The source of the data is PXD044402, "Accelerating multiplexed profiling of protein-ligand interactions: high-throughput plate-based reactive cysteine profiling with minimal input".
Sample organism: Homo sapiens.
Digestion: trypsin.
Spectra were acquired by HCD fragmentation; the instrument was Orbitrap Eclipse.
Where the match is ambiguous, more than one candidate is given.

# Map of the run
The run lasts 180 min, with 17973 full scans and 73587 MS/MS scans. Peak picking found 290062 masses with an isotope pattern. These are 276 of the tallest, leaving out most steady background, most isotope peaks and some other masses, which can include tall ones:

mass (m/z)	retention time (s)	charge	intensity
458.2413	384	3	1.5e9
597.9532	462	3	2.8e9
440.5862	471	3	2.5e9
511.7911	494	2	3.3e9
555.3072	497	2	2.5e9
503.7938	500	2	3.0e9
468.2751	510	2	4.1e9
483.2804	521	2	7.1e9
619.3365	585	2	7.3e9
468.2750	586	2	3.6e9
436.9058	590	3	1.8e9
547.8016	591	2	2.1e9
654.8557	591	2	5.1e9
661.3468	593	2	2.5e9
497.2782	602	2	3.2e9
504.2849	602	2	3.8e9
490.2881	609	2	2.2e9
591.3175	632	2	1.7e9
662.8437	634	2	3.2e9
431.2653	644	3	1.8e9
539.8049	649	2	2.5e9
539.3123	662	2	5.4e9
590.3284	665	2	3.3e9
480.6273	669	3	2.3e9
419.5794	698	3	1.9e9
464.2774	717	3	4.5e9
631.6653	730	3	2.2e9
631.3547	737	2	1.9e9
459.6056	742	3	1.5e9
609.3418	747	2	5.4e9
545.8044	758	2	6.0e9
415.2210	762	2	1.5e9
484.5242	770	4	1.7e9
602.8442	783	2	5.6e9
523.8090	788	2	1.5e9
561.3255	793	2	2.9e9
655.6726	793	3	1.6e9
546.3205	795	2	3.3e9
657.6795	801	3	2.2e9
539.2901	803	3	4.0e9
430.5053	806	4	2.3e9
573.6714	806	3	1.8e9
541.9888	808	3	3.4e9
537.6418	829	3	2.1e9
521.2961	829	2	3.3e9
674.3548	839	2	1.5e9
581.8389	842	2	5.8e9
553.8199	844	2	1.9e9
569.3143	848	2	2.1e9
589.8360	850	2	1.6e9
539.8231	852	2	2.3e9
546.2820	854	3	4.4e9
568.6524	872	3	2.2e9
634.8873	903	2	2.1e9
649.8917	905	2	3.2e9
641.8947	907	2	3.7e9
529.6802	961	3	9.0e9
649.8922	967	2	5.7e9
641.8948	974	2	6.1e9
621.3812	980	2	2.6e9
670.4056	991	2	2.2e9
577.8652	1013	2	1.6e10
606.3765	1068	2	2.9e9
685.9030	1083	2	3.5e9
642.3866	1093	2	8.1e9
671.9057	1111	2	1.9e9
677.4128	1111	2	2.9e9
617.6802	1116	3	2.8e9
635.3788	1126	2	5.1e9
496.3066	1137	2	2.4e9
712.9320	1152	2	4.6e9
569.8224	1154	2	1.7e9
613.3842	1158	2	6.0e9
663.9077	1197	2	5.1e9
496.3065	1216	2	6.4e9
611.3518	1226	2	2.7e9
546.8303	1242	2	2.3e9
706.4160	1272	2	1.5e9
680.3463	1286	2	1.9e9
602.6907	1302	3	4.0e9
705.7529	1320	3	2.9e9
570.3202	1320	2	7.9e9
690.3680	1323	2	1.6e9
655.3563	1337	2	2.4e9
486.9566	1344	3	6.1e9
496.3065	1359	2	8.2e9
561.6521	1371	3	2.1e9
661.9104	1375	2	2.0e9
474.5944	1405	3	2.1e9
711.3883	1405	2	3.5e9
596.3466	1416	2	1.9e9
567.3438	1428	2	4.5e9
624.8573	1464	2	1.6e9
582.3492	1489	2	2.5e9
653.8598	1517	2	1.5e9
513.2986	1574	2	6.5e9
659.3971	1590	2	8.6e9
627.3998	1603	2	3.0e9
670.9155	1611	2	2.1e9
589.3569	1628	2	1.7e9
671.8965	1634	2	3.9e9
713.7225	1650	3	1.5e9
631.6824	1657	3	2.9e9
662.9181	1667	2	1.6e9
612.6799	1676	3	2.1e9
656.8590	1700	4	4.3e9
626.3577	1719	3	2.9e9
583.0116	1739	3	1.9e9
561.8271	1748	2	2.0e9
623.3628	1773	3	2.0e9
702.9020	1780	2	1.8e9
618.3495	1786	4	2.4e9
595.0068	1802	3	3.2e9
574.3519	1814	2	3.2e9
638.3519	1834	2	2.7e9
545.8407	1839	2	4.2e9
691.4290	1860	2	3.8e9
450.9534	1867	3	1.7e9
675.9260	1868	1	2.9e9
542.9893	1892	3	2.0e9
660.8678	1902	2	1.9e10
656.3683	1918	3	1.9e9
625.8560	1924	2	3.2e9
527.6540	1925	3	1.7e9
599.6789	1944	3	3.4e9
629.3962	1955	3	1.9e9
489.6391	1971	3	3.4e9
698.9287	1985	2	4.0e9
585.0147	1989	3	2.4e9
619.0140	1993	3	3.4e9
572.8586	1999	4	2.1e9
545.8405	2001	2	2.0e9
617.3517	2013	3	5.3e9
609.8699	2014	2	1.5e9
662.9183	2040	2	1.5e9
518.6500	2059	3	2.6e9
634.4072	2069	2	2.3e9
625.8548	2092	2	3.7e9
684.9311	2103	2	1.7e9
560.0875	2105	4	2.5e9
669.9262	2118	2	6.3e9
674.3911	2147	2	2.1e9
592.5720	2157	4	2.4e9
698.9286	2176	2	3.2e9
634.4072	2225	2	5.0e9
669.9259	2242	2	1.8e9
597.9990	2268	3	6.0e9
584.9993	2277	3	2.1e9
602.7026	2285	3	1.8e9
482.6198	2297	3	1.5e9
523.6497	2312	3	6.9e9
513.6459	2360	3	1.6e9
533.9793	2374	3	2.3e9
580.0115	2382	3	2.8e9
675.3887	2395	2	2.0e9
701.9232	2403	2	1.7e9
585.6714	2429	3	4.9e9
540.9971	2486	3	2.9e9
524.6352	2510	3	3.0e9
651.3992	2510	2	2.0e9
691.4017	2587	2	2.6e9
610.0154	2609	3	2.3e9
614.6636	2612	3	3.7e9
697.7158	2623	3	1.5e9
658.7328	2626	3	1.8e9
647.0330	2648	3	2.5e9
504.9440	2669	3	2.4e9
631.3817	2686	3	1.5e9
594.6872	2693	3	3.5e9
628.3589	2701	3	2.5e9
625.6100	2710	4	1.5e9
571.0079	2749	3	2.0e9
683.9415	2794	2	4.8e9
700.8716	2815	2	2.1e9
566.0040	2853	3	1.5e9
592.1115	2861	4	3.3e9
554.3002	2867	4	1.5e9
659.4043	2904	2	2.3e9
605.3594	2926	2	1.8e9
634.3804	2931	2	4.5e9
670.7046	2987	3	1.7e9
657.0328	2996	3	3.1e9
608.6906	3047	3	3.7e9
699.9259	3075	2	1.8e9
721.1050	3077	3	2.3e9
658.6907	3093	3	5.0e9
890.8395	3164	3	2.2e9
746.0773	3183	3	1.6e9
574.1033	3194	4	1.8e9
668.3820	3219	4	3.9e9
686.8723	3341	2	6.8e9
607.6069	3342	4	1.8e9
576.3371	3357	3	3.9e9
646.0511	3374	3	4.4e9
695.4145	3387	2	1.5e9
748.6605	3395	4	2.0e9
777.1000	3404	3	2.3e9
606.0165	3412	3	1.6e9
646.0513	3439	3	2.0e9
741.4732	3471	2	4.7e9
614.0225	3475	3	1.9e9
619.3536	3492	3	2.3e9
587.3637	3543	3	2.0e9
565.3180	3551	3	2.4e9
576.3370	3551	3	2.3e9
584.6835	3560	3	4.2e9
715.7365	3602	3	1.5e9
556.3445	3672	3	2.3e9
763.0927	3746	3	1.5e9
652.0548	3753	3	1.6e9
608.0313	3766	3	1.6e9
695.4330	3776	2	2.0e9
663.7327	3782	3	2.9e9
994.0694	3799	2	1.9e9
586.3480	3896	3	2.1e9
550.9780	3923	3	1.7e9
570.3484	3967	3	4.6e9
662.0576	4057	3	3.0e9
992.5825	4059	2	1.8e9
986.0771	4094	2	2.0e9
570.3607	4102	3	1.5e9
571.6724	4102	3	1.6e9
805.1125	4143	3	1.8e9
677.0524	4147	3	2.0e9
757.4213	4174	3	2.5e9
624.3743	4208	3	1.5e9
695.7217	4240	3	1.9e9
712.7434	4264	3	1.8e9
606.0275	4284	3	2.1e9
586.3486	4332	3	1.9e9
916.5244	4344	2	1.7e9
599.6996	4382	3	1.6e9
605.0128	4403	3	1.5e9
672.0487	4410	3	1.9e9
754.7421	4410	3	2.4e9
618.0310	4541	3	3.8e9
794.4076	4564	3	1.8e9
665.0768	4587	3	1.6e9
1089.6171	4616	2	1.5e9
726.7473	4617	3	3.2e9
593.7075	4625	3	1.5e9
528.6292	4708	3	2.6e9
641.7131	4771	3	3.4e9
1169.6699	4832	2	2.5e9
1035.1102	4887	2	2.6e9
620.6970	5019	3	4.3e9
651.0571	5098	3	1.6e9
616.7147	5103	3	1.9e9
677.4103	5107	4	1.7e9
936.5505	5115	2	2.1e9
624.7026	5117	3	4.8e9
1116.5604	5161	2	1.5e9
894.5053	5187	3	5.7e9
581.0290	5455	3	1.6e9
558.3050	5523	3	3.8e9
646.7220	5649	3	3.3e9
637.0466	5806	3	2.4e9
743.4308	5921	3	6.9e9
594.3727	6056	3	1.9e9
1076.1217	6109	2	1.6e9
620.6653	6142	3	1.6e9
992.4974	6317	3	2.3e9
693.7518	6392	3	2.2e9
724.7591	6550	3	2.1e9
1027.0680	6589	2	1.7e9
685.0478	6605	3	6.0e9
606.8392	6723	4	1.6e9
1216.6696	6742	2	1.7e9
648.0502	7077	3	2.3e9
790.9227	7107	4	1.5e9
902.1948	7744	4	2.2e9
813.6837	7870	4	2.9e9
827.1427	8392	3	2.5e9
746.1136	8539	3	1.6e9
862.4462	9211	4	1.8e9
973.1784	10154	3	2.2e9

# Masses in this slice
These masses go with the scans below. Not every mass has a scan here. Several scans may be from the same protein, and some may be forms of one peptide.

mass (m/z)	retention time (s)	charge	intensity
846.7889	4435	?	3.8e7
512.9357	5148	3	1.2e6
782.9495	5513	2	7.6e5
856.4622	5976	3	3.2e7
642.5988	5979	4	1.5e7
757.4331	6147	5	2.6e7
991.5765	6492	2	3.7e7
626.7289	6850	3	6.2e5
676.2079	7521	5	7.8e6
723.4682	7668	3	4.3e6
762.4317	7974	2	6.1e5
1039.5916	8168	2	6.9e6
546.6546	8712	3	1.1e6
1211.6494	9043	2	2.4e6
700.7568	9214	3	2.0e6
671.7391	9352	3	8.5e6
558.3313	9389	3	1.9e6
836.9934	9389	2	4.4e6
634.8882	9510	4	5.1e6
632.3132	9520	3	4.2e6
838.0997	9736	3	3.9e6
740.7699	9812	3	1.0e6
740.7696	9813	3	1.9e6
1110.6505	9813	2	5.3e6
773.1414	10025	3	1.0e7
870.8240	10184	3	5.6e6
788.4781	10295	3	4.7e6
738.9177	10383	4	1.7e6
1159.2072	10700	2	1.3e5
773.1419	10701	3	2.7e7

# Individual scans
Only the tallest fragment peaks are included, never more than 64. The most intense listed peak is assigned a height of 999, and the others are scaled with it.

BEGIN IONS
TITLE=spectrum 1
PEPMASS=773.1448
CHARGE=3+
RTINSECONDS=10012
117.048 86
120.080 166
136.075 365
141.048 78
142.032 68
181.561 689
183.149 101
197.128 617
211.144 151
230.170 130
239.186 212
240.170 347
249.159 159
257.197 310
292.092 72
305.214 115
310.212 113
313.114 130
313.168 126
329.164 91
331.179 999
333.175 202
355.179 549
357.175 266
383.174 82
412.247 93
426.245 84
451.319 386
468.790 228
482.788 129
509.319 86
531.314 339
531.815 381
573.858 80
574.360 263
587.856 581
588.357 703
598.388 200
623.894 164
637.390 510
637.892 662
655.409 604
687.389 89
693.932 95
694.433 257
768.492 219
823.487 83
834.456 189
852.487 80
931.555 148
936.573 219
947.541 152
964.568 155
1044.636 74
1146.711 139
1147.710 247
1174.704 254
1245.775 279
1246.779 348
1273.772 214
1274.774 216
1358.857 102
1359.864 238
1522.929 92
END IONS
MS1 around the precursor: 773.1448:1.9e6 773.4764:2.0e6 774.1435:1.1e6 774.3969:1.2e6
Plausible peptides:
1. (+304.21)-RWGFIPLVIYLGFK(+304.21) 99%
Protein: Mitochondrial import receptor subunit TOM7 homolog (TOMM7, Q9P0U1)
Peak labels:
120.080 imm. F
136.075 imm. Y
305.214 whole tag
310.212 internal-PLV
426.245 b4++
451.319 y1
482.788 b5++
531.314 b6++
531.815 b6++ M+1
587.856 b7++
588.357 b7++ M+1
598.388 y2
637.390 b8++
637.892 b8++ M+1
655.409 y3
687.389 b3-NH3
693.932 b9++
768.492 y4
823.487 b11-NH3++
834.456 b4-NH3
931.555 y5
936.573 a5
947.541 b5-NH3
964.568 b5
1044.636 y6
1146.711 a7
1174.704 b7
1245.775 a8
1246.779 a8 M+1
1273.772 b8
1274.774 b8 M+1

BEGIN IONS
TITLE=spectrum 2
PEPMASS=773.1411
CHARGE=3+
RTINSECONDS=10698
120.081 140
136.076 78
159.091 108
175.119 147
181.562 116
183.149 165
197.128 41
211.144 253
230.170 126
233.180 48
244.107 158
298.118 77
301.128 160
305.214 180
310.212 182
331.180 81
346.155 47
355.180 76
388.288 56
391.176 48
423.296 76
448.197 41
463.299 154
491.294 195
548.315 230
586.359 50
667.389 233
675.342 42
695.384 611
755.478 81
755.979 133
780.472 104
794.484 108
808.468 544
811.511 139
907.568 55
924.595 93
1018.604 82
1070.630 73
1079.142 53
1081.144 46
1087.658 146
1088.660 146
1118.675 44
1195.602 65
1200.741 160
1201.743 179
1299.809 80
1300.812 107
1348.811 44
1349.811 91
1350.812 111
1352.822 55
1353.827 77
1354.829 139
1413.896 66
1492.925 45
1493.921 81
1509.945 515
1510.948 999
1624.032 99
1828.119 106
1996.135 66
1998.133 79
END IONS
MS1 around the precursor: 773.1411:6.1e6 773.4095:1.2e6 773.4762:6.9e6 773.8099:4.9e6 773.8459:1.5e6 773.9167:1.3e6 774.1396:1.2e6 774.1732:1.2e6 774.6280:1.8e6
Plausible peptides:
1. (+304.21)-WGFIPLVIYLGFK(+304.21)R 99%
Protein: Mitochondrial import receptor subunit TOM7 homolog (TOMM7, Q9P0U1)
Peak labels:
120.081 imm. F
136.076 imm. Y
159.091 imm. W
175.119 y1
183.149 internal-IP-CO
211.144 internal-IP
305.214 whole tag
310.212 internal-PLV
423.296 internal-IPLV
463.299 a1
491.294 b1
548.315 b2
586.359 internal-PLVIY
667.389 a3
695.384 b3
755.478 y10++
755.979 y10++ M+1
780.472 a4
794.484 y4-NH3
808.468 b4
811.511 y4
907.568 y5-NH3
924.595 y5
1018.604 b6
1070.630 y6-NH3
1087.658 y6
1088.660 y6 M+1
1200.741 y7
1201.743 y7 M+1
1299.809 y8
1300.812 y8 M+1
1492.925 y10-NH3
1493.921 y10-NH3 M+1
1509.945 y10

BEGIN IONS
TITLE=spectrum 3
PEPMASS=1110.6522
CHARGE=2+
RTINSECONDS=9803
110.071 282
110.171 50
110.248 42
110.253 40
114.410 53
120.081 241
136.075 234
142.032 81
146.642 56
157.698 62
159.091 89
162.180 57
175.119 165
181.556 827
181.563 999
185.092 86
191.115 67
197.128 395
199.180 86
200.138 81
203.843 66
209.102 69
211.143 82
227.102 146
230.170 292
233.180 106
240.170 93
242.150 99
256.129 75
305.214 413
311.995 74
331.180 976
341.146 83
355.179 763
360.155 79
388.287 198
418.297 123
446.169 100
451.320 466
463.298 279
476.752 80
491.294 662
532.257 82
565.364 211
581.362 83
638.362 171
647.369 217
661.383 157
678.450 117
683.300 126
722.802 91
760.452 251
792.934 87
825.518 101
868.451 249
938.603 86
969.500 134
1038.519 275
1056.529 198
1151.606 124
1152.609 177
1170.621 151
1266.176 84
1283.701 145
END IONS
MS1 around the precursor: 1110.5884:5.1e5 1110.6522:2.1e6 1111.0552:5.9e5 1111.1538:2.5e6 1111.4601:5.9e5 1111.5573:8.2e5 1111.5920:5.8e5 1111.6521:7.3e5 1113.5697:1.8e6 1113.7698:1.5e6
Plausible peptides:
1. (+304.21)-WFTETSIILFLNK(+304.21) 99%
Protein: Guanine nucleotide-binding protein G(i) subunit alpha-3 (GNAI3, P08754)
Peak labels:
120.081 imm. F
159.091 imm. W
305.214 whole tag
451.320 y1
463.298 a1
491.294 b1
565.364 y2
638.362 b2
678.450 y3
825.518 y4
868.451 b4
938.603 y5
969.500 b5
1038.519 b6-H2O
1056.529 b6
1151.606 b7-H2O
1152.609 b7-H2O M+1

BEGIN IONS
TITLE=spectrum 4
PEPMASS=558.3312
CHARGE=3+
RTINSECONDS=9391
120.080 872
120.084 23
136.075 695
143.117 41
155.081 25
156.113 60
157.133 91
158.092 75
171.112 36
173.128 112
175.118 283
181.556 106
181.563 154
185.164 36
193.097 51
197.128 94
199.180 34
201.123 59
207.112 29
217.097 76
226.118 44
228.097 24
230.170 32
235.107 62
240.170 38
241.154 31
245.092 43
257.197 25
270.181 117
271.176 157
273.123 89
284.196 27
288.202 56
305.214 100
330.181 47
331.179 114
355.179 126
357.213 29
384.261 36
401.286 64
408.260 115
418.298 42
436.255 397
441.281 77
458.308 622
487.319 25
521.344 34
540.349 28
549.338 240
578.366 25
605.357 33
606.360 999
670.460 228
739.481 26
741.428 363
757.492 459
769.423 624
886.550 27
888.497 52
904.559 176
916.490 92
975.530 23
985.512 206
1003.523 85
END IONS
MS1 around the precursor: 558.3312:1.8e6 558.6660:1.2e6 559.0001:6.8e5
Plausible peptides:
1. (+304.21)-MLGYFSLVGLLR 99%
Protein: Eukaryotic translation initiation factor 3 subunit L (EIF3L, Q9Y262)
Peak labels:
120.080 imm. F
136.075 imm. Y
143.117 internal-LG-CO
158.092 y1-NH3
171.112 internal-LG
173.128 internal-SL-CO
175.118 y1
201.123 internal-SL
207.112 internal-FS-CO
217.097 internal-FS-H2O
235.107 internal-FS
270.181 internal-LVG
271.176 y2-NH3
284.196 internal-GLL
288.202 y2
305.214 whole tag
357.213 internal-SLVG
384.261 y3-NH3
401.286 y3
408.260 a1
436.255 b1
441.281 y4-NH3
458.308 y4
521.344 a2
540.349 y5-NH3
549.338 b2
578.366 a3
606.360 b3
670.460 y6
739.481 y7-H2O
741.428 a4
757.492 y7
769.423 b4
886.550 y8-H2O
888.497 a5
904.559 y8
916.490 b5
975.530 a6
985.512 b6-H2O
1003.523 b6

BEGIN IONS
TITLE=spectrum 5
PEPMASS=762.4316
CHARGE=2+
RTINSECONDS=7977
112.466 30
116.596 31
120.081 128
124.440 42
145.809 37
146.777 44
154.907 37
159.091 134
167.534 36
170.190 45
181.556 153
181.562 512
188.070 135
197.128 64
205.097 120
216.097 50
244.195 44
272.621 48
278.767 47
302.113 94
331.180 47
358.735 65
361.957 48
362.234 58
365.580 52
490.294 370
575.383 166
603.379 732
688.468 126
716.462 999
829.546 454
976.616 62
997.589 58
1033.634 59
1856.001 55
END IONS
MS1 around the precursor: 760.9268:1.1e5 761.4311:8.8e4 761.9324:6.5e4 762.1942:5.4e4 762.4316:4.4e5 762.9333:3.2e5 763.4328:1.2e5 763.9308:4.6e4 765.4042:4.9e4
Plausible peptides:
1. (+304.21)-GQLLIFGATNW 99%
Protein: Protein RCC2 (RCC2, Q9P258)
Peak labels:
120.081 imm. F
159.091 imm. W
205.097 y1
216.097 internal-TN
302.113 y2-NH3
362.234 b1
490.294 b2
575.383 a3
603.379 b3
688.468 a4
716.462 b4
829.546 b5
976.616 b6
1033.634 b7

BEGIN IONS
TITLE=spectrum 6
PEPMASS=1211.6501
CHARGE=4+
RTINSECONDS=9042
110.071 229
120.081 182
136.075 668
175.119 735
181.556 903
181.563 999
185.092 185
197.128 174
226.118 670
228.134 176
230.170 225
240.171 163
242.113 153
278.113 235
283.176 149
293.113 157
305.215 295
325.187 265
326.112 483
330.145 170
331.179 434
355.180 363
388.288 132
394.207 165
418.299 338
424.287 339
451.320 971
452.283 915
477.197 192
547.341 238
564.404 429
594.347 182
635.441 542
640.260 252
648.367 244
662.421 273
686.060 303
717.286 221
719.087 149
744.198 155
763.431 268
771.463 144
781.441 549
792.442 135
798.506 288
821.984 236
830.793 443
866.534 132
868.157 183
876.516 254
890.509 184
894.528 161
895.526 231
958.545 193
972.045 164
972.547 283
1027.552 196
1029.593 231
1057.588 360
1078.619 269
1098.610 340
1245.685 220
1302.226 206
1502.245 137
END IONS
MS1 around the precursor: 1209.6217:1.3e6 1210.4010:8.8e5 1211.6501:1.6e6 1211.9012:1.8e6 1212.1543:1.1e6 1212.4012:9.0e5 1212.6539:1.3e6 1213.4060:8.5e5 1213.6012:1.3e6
Plausible peptides:
1. (+304.21)-FPLFGGWK(+304.21)THYIVGYN(+0.98)LPSYEYLYNLGDQYALK(+304.21) 65%
2. (+304.21)-FPLFGGWK(+304.21)THYIVGYNLPSYEYLYNLGDQYALK(+304.21) with an M+1 precursor 20%
Protein: Dolichyl-diphosphooligosaccharide--protein glycosyltransferase subunit 1 (RPN1, P04843)
Peak labels (first sequence):
110.071 imm. H
120.081 imm. F
136.075 imm. Y
305.215 whole tag
424.287 a1
451.320 y1
452.283 b1
477.197 internal-PSYE
564.404 y2
635.441 y3
640.260 internal-PSYEY
648.367 b11+++
662.421 b3
686.060 b12+++
719.087 b13+++
771.463 b8++
792.442 b15+++
798.506 y4
821.984 b9++
830.793 b16+++
890.509 b10++
972.045 b11++
972.547 b11++ M+1
1098.610 y7
1245.685 b16++
1302.226 b17++

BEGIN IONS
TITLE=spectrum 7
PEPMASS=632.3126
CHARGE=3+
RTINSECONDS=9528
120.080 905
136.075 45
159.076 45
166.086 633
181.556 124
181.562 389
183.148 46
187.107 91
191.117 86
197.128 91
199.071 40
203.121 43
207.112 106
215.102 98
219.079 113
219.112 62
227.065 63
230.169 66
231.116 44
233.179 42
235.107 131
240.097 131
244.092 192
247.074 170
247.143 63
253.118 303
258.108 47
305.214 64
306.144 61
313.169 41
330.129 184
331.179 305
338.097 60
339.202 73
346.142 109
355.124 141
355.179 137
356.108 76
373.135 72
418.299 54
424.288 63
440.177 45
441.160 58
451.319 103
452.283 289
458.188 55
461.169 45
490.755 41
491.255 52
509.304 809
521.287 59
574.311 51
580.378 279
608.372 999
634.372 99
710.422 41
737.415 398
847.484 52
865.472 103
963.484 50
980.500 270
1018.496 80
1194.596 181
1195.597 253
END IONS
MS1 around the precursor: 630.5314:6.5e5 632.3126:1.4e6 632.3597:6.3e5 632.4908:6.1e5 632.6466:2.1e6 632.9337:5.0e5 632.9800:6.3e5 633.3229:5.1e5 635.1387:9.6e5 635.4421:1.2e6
Plausible peptides:
1. (+304.21)-FGVEQDVDMVFASF 99%
Protein: Pyruvate kinase PKM (PKM, P14618)
Peak labels:
120.080 imm. F
159.076 internal-AS
166.086 y1
187.107 internal-DV-CO
191.117 internal-FA-CO
203.121 internal-MV-CO
215.102 internal-DV
219.079 internal-DM-CO
219.112 internal-FA
231.116 internal-MV
235.107 y2-H2O
240.097 internal-EQ-H2O
244.092 internal-QD
247.074 internal-DM
247.143 internal-VF
253.118 y2
258.108 internal-EQ
305.214 whole tag
306.144 y3-H2O
330.129 internal-DVD
346.142 internal-VDM
355.124 internal-EQD-H2O
373.135 internal-EQD
424.288 a1
452.283 b1
458.188 internal-QDVD
461.169 internal-DVDM
509.304 b2
580.378 a3
608.372 b3
737.415 b4
865.472 b5
980.500 b6
1194.596 b8
1195.597 b8 M+1

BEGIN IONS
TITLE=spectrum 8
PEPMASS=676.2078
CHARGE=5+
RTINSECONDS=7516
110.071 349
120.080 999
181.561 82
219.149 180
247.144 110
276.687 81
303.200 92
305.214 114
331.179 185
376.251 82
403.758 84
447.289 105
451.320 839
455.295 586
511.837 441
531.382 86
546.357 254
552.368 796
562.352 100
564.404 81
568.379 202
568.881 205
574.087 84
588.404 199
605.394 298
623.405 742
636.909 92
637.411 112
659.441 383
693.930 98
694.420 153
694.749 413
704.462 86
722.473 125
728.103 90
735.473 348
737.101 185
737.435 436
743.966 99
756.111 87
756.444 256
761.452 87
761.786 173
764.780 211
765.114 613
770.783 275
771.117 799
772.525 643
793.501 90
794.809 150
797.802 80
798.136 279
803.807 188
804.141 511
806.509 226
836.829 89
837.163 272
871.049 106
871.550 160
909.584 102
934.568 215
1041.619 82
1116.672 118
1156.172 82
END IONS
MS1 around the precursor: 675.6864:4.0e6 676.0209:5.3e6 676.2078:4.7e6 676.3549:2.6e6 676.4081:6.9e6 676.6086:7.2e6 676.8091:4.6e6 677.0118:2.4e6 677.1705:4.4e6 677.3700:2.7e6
Plausible peptides:
1. (+304.21)-AAVLLHLLHNVVRPQDQTVVFVATK(+304.21) 99%
Protein: ATP-dependent RNA helicase DDX54 (DDX54, Q8TDD1)
Peak labels:
110.071 imm. H
120.080 imm. F
219.149 internal-VF-CO
247.144 internal-VF
276.687 y2++
303.200 y3-H2O++
305.214 whole tag
376.251 b1
447.289 b2
451.320 y1
455.295 b6++
511.837 b7++
546.357 b3
552.368 y2
568.379 b8++
568.881 b8++ M+1
605.394 y3-H2O
623.405 y3
636.909 b9++
637.411 b9++ M+1
659.441 b4
693.930 b10++
694.420 b16+++
704.462 y4-H2O
722.473 y4
737.101 b17+++
737.435 b17+++ M+1
770.783 b18+++
772.525 b5
803.807 b19+++
804.141 b19+++ M+1
836.829 b20+++
871.049 b13++
871.550 b13++ M+1
909.584 b6

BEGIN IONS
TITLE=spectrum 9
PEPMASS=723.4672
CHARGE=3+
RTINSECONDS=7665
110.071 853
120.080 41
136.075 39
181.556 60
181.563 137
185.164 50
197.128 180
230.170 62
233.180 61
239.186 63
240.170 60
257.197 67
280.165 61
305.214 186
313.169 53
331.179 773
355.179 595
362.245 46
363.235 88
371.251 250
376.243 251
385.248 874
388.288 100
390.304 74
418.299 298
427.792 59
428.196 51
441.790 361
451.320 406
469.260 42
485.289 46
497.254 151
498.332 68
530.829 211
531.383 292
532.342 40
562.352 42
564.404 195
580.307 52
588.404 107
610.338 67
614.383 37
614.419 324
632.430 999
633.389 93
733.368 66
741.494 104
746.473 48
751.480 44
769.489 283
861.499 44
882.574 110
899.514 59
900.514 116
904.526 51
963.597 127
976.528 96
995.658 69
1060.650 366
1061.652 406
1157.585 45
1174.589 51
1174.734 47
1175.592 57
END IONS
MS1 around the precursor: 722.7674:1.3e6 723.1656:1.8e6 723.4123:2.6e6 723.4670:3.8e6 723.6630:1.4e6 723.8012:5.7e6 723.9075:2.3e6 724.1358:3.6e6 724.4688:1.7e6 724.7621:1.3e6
Plausible peptides: not identified

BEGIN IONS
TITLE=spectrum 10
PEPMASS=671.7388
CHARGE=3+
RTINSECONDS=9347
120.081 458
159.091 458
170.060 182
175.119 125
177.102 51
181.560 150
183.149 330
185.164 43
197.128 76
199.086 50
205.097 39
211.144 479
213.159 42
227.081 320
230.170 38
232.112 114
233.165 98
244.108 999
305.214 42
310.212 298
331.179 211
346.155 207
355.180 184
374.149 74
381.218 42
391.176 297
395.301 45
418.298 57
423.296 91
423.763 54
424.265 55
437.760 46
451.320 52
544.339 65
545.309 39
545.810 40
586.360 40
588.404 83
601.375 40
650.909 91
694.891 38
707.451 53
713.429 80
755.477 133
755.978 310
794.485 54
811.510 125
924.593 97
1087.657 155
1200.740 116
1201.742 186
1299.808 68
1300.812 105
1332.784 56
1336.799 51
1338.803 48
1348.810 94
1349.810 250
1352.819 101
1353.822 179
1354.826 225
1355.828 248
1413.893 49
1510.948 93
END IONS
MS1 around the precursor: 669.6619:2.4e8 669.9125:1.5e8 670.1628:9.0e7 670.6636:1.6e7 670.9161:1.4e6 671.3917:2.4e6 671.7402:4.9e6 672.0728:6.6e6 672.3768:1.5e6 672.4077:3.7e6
Against scan 2, the neutral mass is about 304.21 Da lighter. Recurring here: that scan's y1, y4, y5, y6, y7, y8 and y10++. Moved by the same mass: scan 2's b2 to 244.108, b3 to 391.176.
Plausible peptides:
1. WGFIPLVIYLGFK(+304.21)R 99%
Protein: Mitochondrial import receptor subunit TOM7 homolog (TOMM7, Q9P0U1)
Peak labels:
120.081 imm. F
159.091 imm. W
175.119 y1
244.108 b2
305.214 whole tag
310.212 internal-PLV
391.176 b3
423.296 internal-IPLV
586.360 internal-PLVIY
755.477 y10++
794.485 y4-NH3
811.510 y4
924.593 y5
1087.657 y6
1200.740 y7
1299.808 y8
1300.812 y8 M+1

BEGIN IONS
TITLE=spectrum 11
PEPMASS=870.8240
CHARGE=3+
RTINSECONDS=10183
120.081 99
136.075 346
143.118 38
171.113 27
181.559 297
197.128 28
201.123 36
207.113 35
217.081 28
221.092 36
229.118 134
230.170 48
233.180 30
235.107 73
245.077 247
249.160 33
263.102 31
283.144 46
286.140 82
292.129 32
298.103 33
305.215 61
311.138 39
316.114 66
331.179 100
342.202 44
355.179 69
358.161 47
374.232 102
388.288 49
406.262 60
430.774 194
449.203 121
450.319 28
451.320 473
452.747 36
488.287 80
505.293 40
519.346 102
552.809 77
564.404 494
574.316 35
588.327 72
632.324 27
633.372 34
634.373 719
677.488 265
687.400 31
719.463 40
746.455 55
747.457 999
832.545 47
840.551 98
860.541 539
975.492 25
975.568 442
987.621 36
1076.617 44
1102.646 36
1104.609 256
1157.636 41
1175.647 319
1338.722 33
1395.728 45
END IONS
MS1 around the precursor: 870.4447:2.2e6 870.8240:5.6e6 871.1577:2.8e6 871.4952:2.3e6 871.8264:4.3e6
Plausible peptides:
1. (+304.21)-TLDLIDEAYGLDFYILK(+304.21) 99%
Protein: Large ribosomal subunit protein bL28m (MRPL28, Q13084)
Peak labels:
120.081 imm. F
136.075 imm. Y
143.118 internal-GL-CO
171.113 internal-GL
201.123 internal-LD-CO
207.113 internal-AY-CO
217.081 internal-DE-CO
221.092 internal-YG
229.118 internal-LD
235.107 internal-AY
245.077 internal-DE
263.102 internal-DF
283.144 internal-FY-CO
286.140 internal-GLD
292.129 internal-AYG
298.103 internal-DEA-H2O
305.215 whole tag
311.138 internal-FY
316.114 internal-DEA
342.202 internal-LDL
358.161 internal-IDE
406.262 b1
449.203 internal-YGLD
451.320 y1
519.346 b2
564.404 y2
634.373 b3
677.488 y3
719.463 a4
747.457 b4
832.545 a5
840.551 y4
860.541 b5
975.568 b6
987.621 y5
1076.617 a7
1102.646 y6
1104.609 b7
1157.636 b8-H2O
1175.647 b8
1338.722 b9
1395.728 b10

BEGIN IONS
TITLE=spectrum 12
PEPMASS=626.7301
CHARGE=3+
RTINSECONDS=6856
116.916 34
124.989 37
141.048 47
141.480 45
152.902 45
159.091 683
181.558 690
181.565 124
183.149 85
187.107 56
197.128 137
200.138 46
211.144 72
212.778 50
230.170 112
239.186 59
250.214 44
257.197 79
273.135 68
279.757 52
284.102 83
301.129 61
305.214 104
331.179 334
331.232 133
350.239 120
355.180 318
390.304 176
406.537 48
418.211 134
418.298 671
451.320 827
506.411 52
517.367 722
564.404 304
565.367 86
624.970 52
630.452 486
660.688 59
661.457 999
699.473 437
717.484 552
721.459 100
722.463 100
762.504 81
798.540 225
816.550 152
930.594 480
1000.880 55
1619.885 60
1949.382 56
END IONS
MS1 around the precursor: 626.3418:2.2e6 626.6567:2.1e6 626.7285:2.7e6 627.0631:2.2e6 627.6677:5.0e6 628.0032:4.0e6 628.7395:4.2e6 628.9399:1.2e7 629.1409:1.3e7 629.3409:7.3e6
Plausible peptides:
1. (+304.21)-IVISVNWTPLK(+304.21) 99%
Protein: Abnormal spindle-like microcephaly-associated protein (ASPM, Q8IZT6)
Peak labels:
159.091 imm. W
183.149 internal-PL-CO
187.107 internal-SV
211.144 internal-PL
273.135 internal-NW-CO
301.129 internal-NW
305.214 whole tag
331.232 y3++
390.304 a1
418.298 b1
451.320 y1
517.367 b2
564.404 y2
630.452 b3
661.457 y3
699.473 b4-H2O
717.484 b4
762.504 y4
798.540 b5-H2O
816.550 b5
930.594 b6

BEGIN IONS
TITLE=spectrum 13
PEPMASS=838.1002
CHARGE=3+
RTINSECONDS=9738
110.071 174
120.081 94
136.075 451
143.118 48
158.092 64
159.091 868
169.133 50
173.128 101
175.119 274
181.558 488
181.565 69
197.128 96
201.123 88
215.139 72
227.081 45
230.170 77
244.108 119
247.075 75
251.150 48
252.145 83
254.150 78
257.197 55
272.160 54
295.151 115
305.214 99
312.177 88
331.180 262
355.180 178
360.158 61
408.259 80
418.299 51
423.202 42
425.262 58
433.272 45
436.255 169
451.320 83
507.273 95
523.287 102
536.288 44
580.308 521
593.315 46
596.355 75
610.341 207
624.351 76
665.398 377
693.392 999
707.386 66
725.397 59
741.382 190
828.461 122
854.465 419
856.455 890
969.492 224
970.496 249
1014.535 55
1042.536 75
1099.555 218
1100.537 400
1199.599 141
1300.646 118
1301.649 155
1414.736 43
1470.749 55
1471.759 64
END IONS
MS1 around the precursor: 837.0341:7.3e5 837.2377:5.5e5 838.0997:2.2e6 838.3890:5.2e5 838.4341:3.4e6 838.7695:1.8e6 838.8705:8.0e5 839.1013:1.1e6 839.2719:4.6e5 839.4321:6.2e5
Plausible peptides:
1. (+304.21)-MSGIYWGLTVMDLMGQLHR 99%
Protein: Geranylgeranyl transferase type-2 subunit beta (RABGGTB, P53611)
Peak labels:
110.071 imm. H
136.075 imm. Y
158.092 y1-NH3
159.091 imm. W
173.128 internal-TV-CO
175.119 y1
197.128 internal-LT-H2O
201.123 internal-TV
215.139 internal-LT
244.108 internal-WG
247.075 internal-MD
251.150 internal-LH
254.150 internal-GLT-H2O
272.160 internal-GLT
295.151 y2-NH3
305.214 whole tag
312.177 y2
360.158 internal-MDL
408.259 a1
425.262 y3
436.255 b1
523.287 b2
536.288 y4-NH3
580.308 b3
593.315 y5-NH3
610.341 y5
665.398 a4
693.392 b4
741.382 y6
828.461 a5
854.465 y7
856.455 b5
969.492 y8
970.496 y8 M+1
1014.535 a6
1042.536 b6
1099.555 b7
1100.537 y9
1199.599 y10
1300.646 y11
1301.649 y11 M+1
1470.749 y13
1471.759 y13 M+1

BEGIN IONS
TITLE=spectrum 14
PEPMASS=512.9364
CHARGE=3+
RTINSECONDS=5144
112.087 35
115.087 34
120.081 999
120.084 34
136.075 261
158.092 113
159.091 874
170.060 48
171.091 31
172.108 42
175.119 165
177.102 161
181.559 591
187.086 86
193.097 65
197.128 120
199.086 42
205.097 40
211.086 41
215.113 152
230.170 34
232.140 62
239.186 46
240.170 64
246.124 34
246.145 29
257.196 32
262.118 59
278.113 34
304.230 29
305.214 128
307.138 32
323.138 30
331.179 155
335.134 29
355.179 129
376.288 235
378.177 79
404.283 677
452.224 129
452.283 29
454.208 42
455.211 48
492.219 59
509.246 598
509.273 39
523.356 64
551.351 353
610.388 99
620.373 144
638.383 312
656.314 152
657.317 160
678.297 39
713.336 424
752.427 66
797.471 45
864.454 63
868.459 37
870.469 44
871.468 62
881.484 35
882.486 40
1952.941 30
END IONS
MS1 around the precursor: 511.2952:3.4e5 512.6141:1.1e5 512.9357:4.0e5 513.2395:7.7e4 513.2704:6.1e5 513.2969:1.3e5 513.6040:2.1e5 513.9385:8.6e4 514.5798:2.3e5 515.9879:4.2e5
Plausible peptides:
1. (+304.21)-VFSWGFGGYGR 99%
Protein: Protein RCC2 (RCC2, Q9P258)
Peak labels:
112.087 imm. R-NH3
120.081 imm. F
136.075 imm. Y
158.092 y1-NH3
159.091 imm. W
175.119 y1
177.102 internal-GF-CO
205.097 internal-GF
215.113 y2-NH3
232.140 y2
262.118 internal-GFG
278.113 internal-GGY
305.214 whole tag
335.134 internal-GGYG
376.288 a1
378.177 y3-NH3
404.283 b1
452.224 y4
492.219 y5-NH3
509.246 y5
523.356 a2
551.351 b2
610.388 a3
620.373 b3-H2O
638.383 b3
656.314 y6
713.336 y7
881.484 b5

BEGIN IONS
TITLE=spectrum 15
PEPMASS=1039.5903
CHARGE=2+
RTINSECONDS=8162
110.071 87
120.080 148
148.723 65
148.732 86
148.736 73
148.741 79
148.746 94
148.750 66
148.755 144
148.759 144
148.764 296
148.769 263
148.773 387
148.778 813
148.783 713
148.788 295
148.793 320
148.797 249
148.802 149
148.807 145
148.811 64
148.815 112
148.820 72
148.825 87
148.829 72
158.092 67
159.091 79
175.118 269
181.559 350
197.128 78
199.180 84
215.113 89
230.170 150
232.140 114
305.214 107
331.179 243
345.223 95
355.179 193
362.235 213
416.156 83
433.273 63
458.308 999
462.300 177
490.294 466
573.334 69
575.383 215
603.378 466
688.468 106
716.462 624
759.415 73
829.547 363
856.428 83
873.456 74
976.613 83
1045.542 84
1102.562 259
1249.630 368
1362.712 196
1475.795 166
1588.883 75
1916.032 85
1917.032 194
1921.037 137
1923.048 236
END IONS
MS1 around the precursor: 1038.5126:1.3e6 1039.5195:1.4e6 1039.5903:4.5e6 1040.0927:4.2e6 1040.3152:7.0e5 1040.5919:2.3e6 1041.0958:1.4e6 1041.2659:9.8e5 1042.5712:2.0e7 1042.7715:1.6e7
Relative to scan 5, this peptide measures about 554.32 Da heavier. Shared peaks include scan 5's b1, b2, b3, b4, b5 and b6. Shifted by that mass: scan 5's y1 to 759.415 (y6 here).
Plausible peptides:
1. (+304.21)-GQLLIFGATNWDLIGR 99%
Protein: Protein RCC2 (RCC2, Q9P258)
Peak labels:
120.080 imm. F
158.092 y1-NH3
159.091 imm. W
175.118 y1
215.113 y2-NH3
232.140 y2
305.214 whole tag
345.223 y3
362.235 b1
416.156 internal-NWD
458.308 y4
462.300 a2
490.294 b2
573.334 y5
575.383 a3
603.378 b3
688.468 a4
716.462 b4
759.415 y6
829.547 b5
856.428 y7-NH3
873.456 y7
976.613 b6
1045.542 y9
1102.562 y10
1249.630 y11
1362.712 y12
1475.795 y13
1588.883 y14

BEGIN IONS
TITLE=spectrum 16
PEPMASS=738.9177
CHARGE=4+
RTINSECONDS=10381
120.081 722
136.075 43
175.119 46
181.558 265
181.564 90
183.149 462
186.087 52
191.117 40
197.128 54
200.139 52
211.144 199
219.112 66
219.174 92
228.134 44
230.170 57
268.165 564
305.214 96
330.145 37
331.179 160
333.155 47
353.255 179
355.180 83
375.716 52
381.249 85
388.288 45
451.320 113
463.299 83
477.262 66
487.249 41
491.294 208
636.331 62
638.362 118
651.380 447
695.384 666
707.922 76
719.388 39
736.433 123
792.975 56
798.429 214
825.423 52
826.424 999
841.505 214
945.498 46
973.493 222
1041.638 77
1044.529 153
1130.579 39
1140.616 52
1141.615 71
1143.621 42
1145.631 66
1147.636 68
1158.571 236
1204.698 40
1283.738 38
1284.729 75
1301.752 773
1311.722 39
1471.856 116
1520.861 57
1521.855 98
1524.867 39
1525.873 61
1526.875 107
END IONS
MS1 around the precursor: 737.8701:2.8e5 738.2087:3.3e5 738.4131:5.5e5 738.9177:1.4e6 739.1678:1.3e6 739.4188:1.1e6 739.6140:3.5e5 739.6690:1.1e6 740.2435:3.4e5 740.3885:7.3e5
Plausible peptides:
1. (+304.21)-WFGMFANLPIGIPYSISFK(+304.21)R 99%
Protein: Sphingolipid delta(4)-desaturase DES1 (DEGS1, O15121)
Peak labels:
120.081 imm. F
136.075 imm. Y
175.119 y1
183.149 internal-LP-CO
186.087 internal-AN
191.117 internal-FA-CO
200.139 internal-NL-CO
211.144 internal-LP
219.112 internal-FA
228.134 internal-NL
268.165 internal-PIG
305.214 whole tag
333.155 internal-FAN
381.249 internal-LPIG
463.299 a1
491.294 b1
638.362 b2
651.380 y8++
695.384 b3
707.922 y9++
736.433 y10++
792.975 y11++
798.429 a4
826.424 b4
841.505 y12++
945.498 a5
973.493 b5
1041.638 y6
1044.529 b6
1130.579 a7
1158.571 b7
1204.698 y7
1283.738 y8-H2O
1284.729 y8-NH3
1301.752 y8
1471.856 y10

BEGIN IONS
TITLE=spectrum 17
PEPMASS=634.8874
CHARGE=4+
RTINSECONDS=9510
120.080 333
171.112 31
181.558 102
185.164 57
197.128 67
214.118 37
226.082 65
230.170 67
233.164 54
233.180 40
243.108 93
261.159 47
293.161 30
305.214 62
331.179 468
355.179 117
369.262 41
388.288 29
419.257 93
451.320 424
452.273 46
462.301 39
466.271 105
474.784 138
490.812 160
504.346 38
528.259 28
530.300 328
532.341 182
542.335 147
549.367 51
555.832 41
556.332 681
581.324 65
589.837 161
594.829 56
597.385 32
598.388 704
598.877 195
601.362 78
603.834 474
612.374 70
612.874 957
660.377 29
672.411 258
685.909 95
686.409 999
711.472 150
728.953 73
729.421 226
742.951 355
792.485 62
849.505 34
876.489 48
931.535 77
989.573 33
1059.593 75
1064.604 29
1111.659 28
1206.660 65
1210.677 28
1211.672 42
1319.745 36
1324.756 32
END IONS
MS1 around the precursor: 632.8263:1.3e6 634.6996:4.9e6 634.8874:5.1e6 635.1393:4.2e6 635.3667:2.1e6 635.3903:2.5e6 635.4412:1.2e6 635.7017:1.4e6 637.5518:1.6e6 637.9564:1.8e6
Plausible peptides:
1. (+304.21)-K(+304.21)WGMLFLVNQLFK(+304.21) 99%
Protein: PCI domain-containing protein 2 (PCID2, Q5JVF3)
Peak labels:
120.080 imm. F
214.118 internal-VN
233.164 internal-LF-CO
243.108 internal-NQ
261.159 internal-LF
305.214 whole tag
369.262 b1++
451.320 y1
462.301 b2++
490.812 b3++
556.332 b4++
598.388 y2
612.874 b5++
686.409 b6++
711.472 y3
742.951 b7++
792.485 b8++
849.505 b9++
1111.659 b4

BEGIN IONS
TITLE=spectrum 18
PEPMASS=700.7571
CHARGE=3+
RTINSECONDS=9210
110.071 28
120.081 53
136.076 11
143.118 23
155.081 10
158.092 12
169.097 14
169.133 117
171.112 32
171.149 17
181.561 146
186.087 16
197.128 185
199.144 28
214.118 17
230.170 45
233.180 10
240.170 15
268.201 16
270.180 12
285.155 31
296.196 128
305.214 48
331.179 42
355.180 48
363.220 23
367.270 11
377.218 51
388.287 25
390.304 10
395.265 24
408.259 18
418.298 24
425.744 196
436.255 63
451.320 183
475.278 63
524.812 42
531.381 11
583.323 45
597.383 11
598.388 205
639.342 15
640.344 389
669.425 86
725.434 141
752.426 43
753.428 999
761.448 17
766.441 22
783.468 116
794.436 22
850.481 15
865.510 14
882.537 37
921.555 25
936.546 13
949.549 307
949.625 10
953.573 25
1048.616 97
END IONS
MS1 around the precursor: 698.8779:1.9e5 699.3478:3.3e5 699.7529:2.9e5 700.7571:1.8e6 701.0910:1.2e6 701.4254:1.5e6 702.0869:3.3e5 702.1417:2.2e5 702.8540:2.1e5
Plausible peptides:
1. (+304.21)-MFGIPVVVAVNAFK(+304.21) 99%
Protein: C-1-tetrahydrofolate synthase, cytoplasmic (MTHFD1, P11586)
Peak labels:
120.081 imm. F
143.118 internal-GI-CO
158.092 internal-NA-CO
169.133 internal-PV-CO
171.112 internal-GI
171.149 internal-VV-CO
186.087 internal-NA
197.128 internal-PV
199.144 internal-VV
214.118 internal-VN
270.180 internal-VVA
285.155 internal-AVN
296.196 internal-PVV
305.214 whole tag
395.265 internal-PVVV
408.259 a1
436.255 b1
451.320 y1
583.323 b2
598.388 y2
640.344 b3
669.425 y3
725.434 a4
753.428 b4
766.441 y4-NH3
783.468 y4
850.481 b5
865.510 y5-NH3
882.537 y5
921.555 a6
936.546 y6-NH3
949.549 b6
953.573 y6
1048.616 b7

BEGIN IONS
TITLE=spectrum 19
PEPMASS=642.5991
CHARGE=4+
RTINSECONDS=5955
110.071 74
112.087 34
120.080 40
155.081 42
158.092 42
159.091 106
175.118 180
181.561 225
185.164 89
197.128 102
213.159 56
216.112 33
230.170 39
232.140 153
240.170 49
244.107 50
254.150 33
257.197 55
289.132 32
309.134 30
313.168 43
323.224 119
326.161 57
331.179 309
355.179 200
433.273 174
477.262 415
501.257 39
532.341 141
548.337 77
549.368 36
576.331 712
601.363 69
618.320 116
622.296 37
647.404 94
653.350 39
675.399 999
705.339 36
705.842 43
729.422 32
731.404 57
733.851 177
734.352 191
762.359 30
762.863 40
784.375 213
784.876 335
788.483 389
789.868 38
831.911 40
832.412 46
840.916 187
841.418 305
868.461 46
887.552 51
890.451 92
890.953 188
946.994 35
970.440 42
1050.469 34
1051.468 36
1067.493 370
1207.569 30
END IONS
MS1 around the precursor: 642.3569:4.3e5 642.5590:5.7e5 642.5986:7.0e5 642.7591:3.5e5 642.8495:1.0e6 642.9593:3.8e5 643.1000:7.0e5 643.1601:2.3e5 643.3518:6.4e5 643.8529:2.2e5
Plausible peptides:
1. (+304.21)-GDVVIVLTGWRPGSGFTNTMR 99%
Protein: Pyruvate kinase PKM (PKM, P14618)
Peak labels:
112.087 imm. R-NH3
120.080 imm. F
155.081 internal-PG
158.092 y1-NH3
159.091 imm. W
175.118 y1
185.164 internal-VI-CO
213.159 internal-VI
216.112 internal-GW-CO
244.107 internal-GW
289.132 y2-NH3
477.262 b2
501.257 internal-TGWR
548.337 a3
576.331 b3
622.296 y5
647.404 a4
675.399 b4
705.339 y12++
705.842 y12++ M+1
733.851 y13++
734.352 y13++ M+1
784.375 y14++
784.876 y14++ M+1
788.483 b5
831.911 y15-H2O++
832.412 y15-H2O++ M+1
840.916 y15++
841.418 y15++ M+1
887.552 b6
890.451 y16++
890.953 y16++ M+1
946.994 y17++
970.440 y9
1050.469 y10-NH3
1051.468 y10-NH3 M+1
1067.493 y10

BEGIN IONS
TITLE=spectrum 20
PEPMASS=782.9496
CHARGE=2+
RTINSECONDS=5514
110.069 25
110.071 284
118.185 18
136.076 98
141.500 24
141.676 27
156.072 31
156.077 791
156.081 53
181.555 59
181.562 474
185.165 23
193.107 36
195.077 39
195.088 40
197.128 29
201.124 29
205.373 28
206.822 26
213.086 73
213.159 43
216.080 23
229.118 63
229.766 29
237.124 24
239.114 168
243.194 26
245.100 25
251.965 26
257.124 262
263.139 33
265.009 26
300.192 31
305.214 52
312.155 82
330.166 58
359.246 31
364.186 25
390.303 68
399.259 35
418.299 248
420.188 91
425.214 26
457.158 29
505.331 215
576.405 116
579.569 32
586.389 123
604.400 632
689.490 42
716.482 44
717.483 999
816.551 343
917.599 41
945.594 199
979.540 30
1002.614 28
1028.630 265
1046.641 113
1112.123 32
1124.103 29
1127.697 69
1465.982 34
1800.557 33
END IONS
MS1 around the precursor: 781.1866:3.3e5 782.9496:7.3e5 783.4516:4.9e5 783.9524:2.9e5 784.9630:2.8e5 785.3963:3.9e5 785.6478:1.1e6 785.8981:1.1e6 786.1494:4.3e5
Plausible peptides:
1. (+304.21)-ISVIVETVYTH 99%
Protein: Dolichyl-diphosphooligosaccharide--protein glycosyltransferase subunit 1 (RPN1, P04843)
Peak labels:
110.071 imm. H
136.076 imm. Y
156.077 y1
185.165 internal-VI-CO
201.124 internal-TV
213.159 internal-VI
229.118 internal-VE
239.114 y2-H2O
257.124 y2
263.139 internal-VY
300.192 internal-SVI
305.214 whole tag
312.155 internal-VET-H2O
330.166 internal-VET
364.186 internal-TVY
390.303 a1
399.259 internal-SVIV
418.299 b1
420.188 y3
505.331 b2
576.405 a3
586.389 b3-H2O
604.400 b3
689.490 a4
717.483 b4
816.551 b5
917.599 a6
945.594 b6
1028.630 b7-H2O
1046.641 b7
1127.697 b8-H2O

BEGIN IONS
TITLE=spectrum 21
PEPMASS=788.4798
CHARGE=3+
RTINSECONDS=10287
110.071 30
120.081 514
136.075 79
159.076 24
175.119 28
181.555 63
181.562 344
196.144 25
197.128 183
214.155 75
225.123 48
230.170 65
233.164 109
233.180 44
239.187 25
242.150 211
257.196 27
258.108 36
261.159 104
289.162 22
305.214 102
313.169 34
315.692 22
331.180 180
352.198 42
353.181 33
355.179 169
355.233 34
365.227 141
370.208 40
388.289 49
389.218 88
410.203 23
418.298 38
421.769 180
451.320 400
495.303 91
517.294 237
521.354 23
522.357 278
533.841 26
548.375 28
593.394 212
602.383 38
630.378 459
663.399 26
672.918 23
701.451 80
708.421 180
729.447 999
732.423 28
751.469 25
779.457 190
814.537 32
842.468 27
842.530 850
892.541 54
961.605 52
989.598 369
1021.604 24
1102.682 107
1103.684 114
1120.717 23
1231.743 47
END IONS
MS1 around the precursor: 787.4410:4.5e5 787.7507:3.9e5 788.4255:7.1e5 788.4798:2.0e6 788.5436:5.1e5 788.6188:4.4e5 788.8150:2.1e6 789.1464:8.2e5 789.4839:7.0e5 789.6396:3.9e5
Plausible peptides:
1. (+304.21)-PDLVLFLQLQLADAAK(+304.21) 99%
Protein: Thymidylate kinase (DTYMK, P23919)
Peak labels:
120.081 imm. F
214.155 internal-LQ-CO
233.164 internal-LF-CO
242.150 internal-LQ
258.108 internal-ADA
261.159 internal-LF
305.214 whole tag
355.233 internal-LQL
370.208 internal-QLQ
389.218 internal-FLQ
451.320 y1
517.294 b2
522.357 y2
593.394 y3
602.383 a3
630.378 b3
701.451 a4
708.421 y4
729.447 b4
779.457 y5
814.537 a5
842.530 b5
892.541 y6
961.605 a6
989.598 b6
1102.682 b7
1103.684 b7 M+1

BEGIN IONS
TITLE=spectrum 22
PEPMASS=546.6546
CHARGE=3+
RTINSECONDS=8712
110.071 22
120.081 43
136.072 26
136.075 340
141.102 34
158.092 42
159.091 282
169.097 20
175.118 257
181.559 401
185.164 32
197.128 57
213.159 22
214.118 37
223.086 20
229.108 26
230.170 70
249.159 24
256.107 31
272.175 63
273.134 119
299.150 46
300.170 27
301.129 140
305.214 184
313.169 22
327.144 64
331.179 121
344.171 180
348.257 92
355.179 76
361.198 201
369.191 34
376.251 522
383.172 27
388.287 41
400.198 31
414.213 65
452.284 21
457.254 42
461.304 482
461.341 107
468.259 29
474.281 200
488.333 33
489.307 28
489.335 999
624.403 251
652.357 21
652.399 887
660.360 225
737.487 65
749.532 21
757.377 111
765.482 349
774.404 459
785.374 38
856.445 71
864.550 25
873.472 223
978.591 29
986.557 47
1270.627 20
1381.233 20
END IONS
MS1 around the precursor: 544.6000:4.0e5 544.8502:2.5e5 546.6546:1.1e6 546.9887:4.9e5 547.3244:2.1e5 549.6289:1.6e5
Plausible peptides:
1. (+304.21)-ALYLVNWIWR 99%
Protein: ER lumen protein-retaining receptor 2 (KDELR2, P33947)
Peak labels:
136.075 imm. Y
158.092 y1-NH3
159.091 imm. W
175.118 y1
185.164 internal-LV-CO
213.159 internal-LV
214.118 internal-VN
272.175 internal-WI-CO
273.134 internal-NW-CO
300.170 internal-WI
301.129 internal-NW
305.214 whole tag
344.171 y2-NH3
348.257 a1
361.198 y2
376.251 b1
400.198 internal-VNW
414.213 internal-NWI
457.254 y3-NH3
461.341 a2
474.281 y3
489.307 internal-LYLV
489.335 b2
624.403 a3
652.399 b3
660.360 y4
737.487 a4
757.377 y5-NH3
765.482 b4
774.404 y5
856.445 y6-NH3
864.550 b5
873.472 y6
978.591 b6
986.557 y7

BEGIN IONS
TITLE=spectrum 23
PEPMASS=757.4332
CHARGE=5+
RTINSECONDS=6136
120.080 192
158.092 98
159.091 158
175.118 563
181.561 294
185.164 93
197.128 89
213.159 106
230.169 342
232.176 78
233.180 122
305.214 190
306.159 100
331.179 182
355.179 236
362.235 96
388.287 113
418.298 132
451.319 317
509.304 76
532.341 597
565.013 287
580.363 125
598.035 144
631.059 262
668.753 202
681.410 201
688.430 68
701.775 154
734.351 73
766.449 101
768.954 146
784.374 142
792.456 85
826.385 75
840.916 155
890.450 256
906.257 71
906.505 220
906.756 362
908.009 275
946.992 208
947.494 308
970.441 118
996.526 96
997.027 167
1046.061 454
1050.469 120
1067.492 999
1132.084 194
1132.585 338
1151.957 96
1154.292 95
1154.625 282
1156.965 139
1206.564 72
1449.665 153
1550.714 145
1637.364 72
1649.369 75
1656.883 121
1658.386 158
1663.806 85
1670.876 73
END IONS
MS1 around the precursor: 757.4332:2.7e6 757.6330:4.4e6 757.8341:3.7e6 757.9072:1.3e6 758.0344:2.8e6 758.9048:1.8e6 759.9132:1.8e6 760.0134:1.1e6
Relative to scan 19, the neutral mass is about 1215.76 Da heavier. Shared peaks include scan 19's y1, y9, y10, y14++, y15++, y16++ and y17++.
Plausible peptides:
1. (+304.21)-GFFK(+304.21)K(+304.21)GDVVIVLTGWRPGSGFTNTMR 99%
Protein: Pyruvate kinase PKM (PKM, P14618)
Peak labels:
120.080 imm. F
158.092 y1-NH3
159.091 imm. W
175.118 y1
185.164 internal-VI-CO
213.159 internal-VI
305.214 whole tag
306.159 y2
362.235 b1
509.304 b2
565.013 b7+++
598.035 b8+++
631.059 b9+++
668.753 b10+++
701.775 b11+++
784.374 y14++
826.385 y7
840.916 y15++
890.450 y16++
946.992 y17++
947.494 y17++ M+1
970.441 y9
996.526 y18++
997.027 y18++ M+1
1046.061 y19++
1050.469 y10-NH3
1067.492 y10
1132.084 y21++
1132.585 y21++ M+1
1206.564 y11-NH3
1449.665 y13-NH3
1550.714 y14-NH3
1663.806 y15-NH3

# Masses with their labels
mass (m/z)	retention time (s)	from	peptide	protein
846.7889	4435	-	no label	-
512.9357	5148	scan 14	(+304.21)-VFSWGFGGYGR	RCC2
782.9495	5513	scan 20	(+304.21)-ISVIVETVYTH	RPN1
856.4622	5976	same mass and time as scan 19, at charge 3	(+304.21)-GDVVIVLTGWRPGSGFTNTMR	PKM
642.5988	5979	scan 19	(+304.21)-GDVVIVLTGWRPGSGFTNTMR	PKM
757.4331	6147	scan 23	(+304.21)-GFFK(+304.21)K(+304.21)GDVVIVLTGWRPGSGFTNTMR	PKM
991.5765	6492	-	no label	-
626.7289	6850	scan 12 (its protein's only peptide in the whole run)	(+304.21)-IVISVNWTPLK(+304.21)	ASPM (rests on one peptide)
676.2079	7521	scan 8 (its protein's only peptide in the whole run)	(+304.21)-AAVLLHLLHNVVRPQDQTVVFVATK(+304.21)	DDX54 (rests on one peptide)
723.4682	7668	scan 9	no label	-
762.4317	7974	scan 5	(+304.21)-GQLLIFGATNW	RCC2
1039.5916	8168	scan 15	(+304.21)-GQLLIFGATNWDLIGR	RCC2
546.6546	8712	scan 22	(+304.21)-ALYLVNWIWR	KDELR2
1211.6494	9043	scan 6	(+304.21)-FPLFGGWK(+304.21)THYIVGYN(+0.98)LPSYEYLYNLGDQYALK(+304.21) (uncertain)	RPN1
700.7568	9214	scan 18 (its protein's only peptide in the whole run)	(+304.21)-MFGIPVVVAVNAFK(+304.21)	MTHFD1 (rests on one peptide)
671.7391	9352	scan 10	WGFIPLVIYLGFK(+304.21)R	TOMM7
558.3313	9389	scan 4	(+304.21)-MLGYFSLVGLLR	EIF3L
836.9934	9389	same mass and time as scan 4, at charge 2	(+304.21)-MLGYFSLVGLLR	EIF3L
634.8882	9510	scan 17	(+304.21)-K(+304.21)WGMLFLVNQLFK(+304.21)	PCID2
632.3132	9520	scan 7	(+304.21)-FGVEQDVDMVFASF	PKM
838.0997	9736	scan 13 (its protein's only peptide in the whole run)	(+304.21)-MSGIYWGLTVMDLMGQLHR	RABGGTB (rests on one peptide)
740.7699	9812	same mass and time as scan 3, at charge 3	(+304.21)-WFTETSIILFLNK(+304.21)	GNAI3
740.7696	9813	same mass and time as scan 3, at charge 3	(+304.21)-WFTETSIILFLNK(+304.21)	GNAI3
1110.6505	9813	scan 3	(+304.21)-WFTETSIILFLNK(+304.21)	GNAI3
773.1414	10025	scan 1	(+304.21)-RWGFIPLVIYLGFK(+304.21)	TOMM7
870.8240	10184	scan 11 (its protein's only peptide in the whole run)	(+304.21)-TLDLIDEAYGLDFYILK(+304.21)	MRPL28 (rests on one peptide)
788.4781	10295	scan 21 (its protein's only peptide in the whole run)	(+304.21)-PDLVLFLQLQLADAAK(+304.21)	DTYMK (rests on one peptide)
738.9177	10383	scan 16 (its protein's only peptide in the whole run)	(+304.21)-WFGMFANLPIGIPYSISFK(+304.21)R	DEGS1 (rests on one peptide)
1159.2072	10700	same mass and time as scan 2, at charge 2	(+304.21)-WGFIPLVIYLGFK(+304.21)R	TOMM7
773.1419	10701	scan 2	(+304.21)-WGFIPLVIYLGFK(+304.21)R	TOMM7

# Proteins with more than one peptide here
- Scans 1, 2 and 10: 2 peptides of Mitochondrial import receptor subunit TOM7 homolog (TOMM7, Q9P0U1). These scans cover residues 24-38 of its 55 residues.
- Scans 5, 14 and 15: 3 peptides of Protein RCC2 (RCC2, Q9P258). These scans cover residues 104-119 and 351-361 of its 522 residues.
- Scans 6 and 20: 2 peptides of Dolichyl-diphosphooligosaccharide--protein glycosyltransferase subunit 1 (RPN1, P04843). These scans cover residues 127-137 and 320-352 of its 607 residues.
- Scans 7, 19 and 23: 3 peptides of Pyruvate kinase PKM (PKM, P14618). These scans cover residues 231-244 and 501-526 of its 531 residues.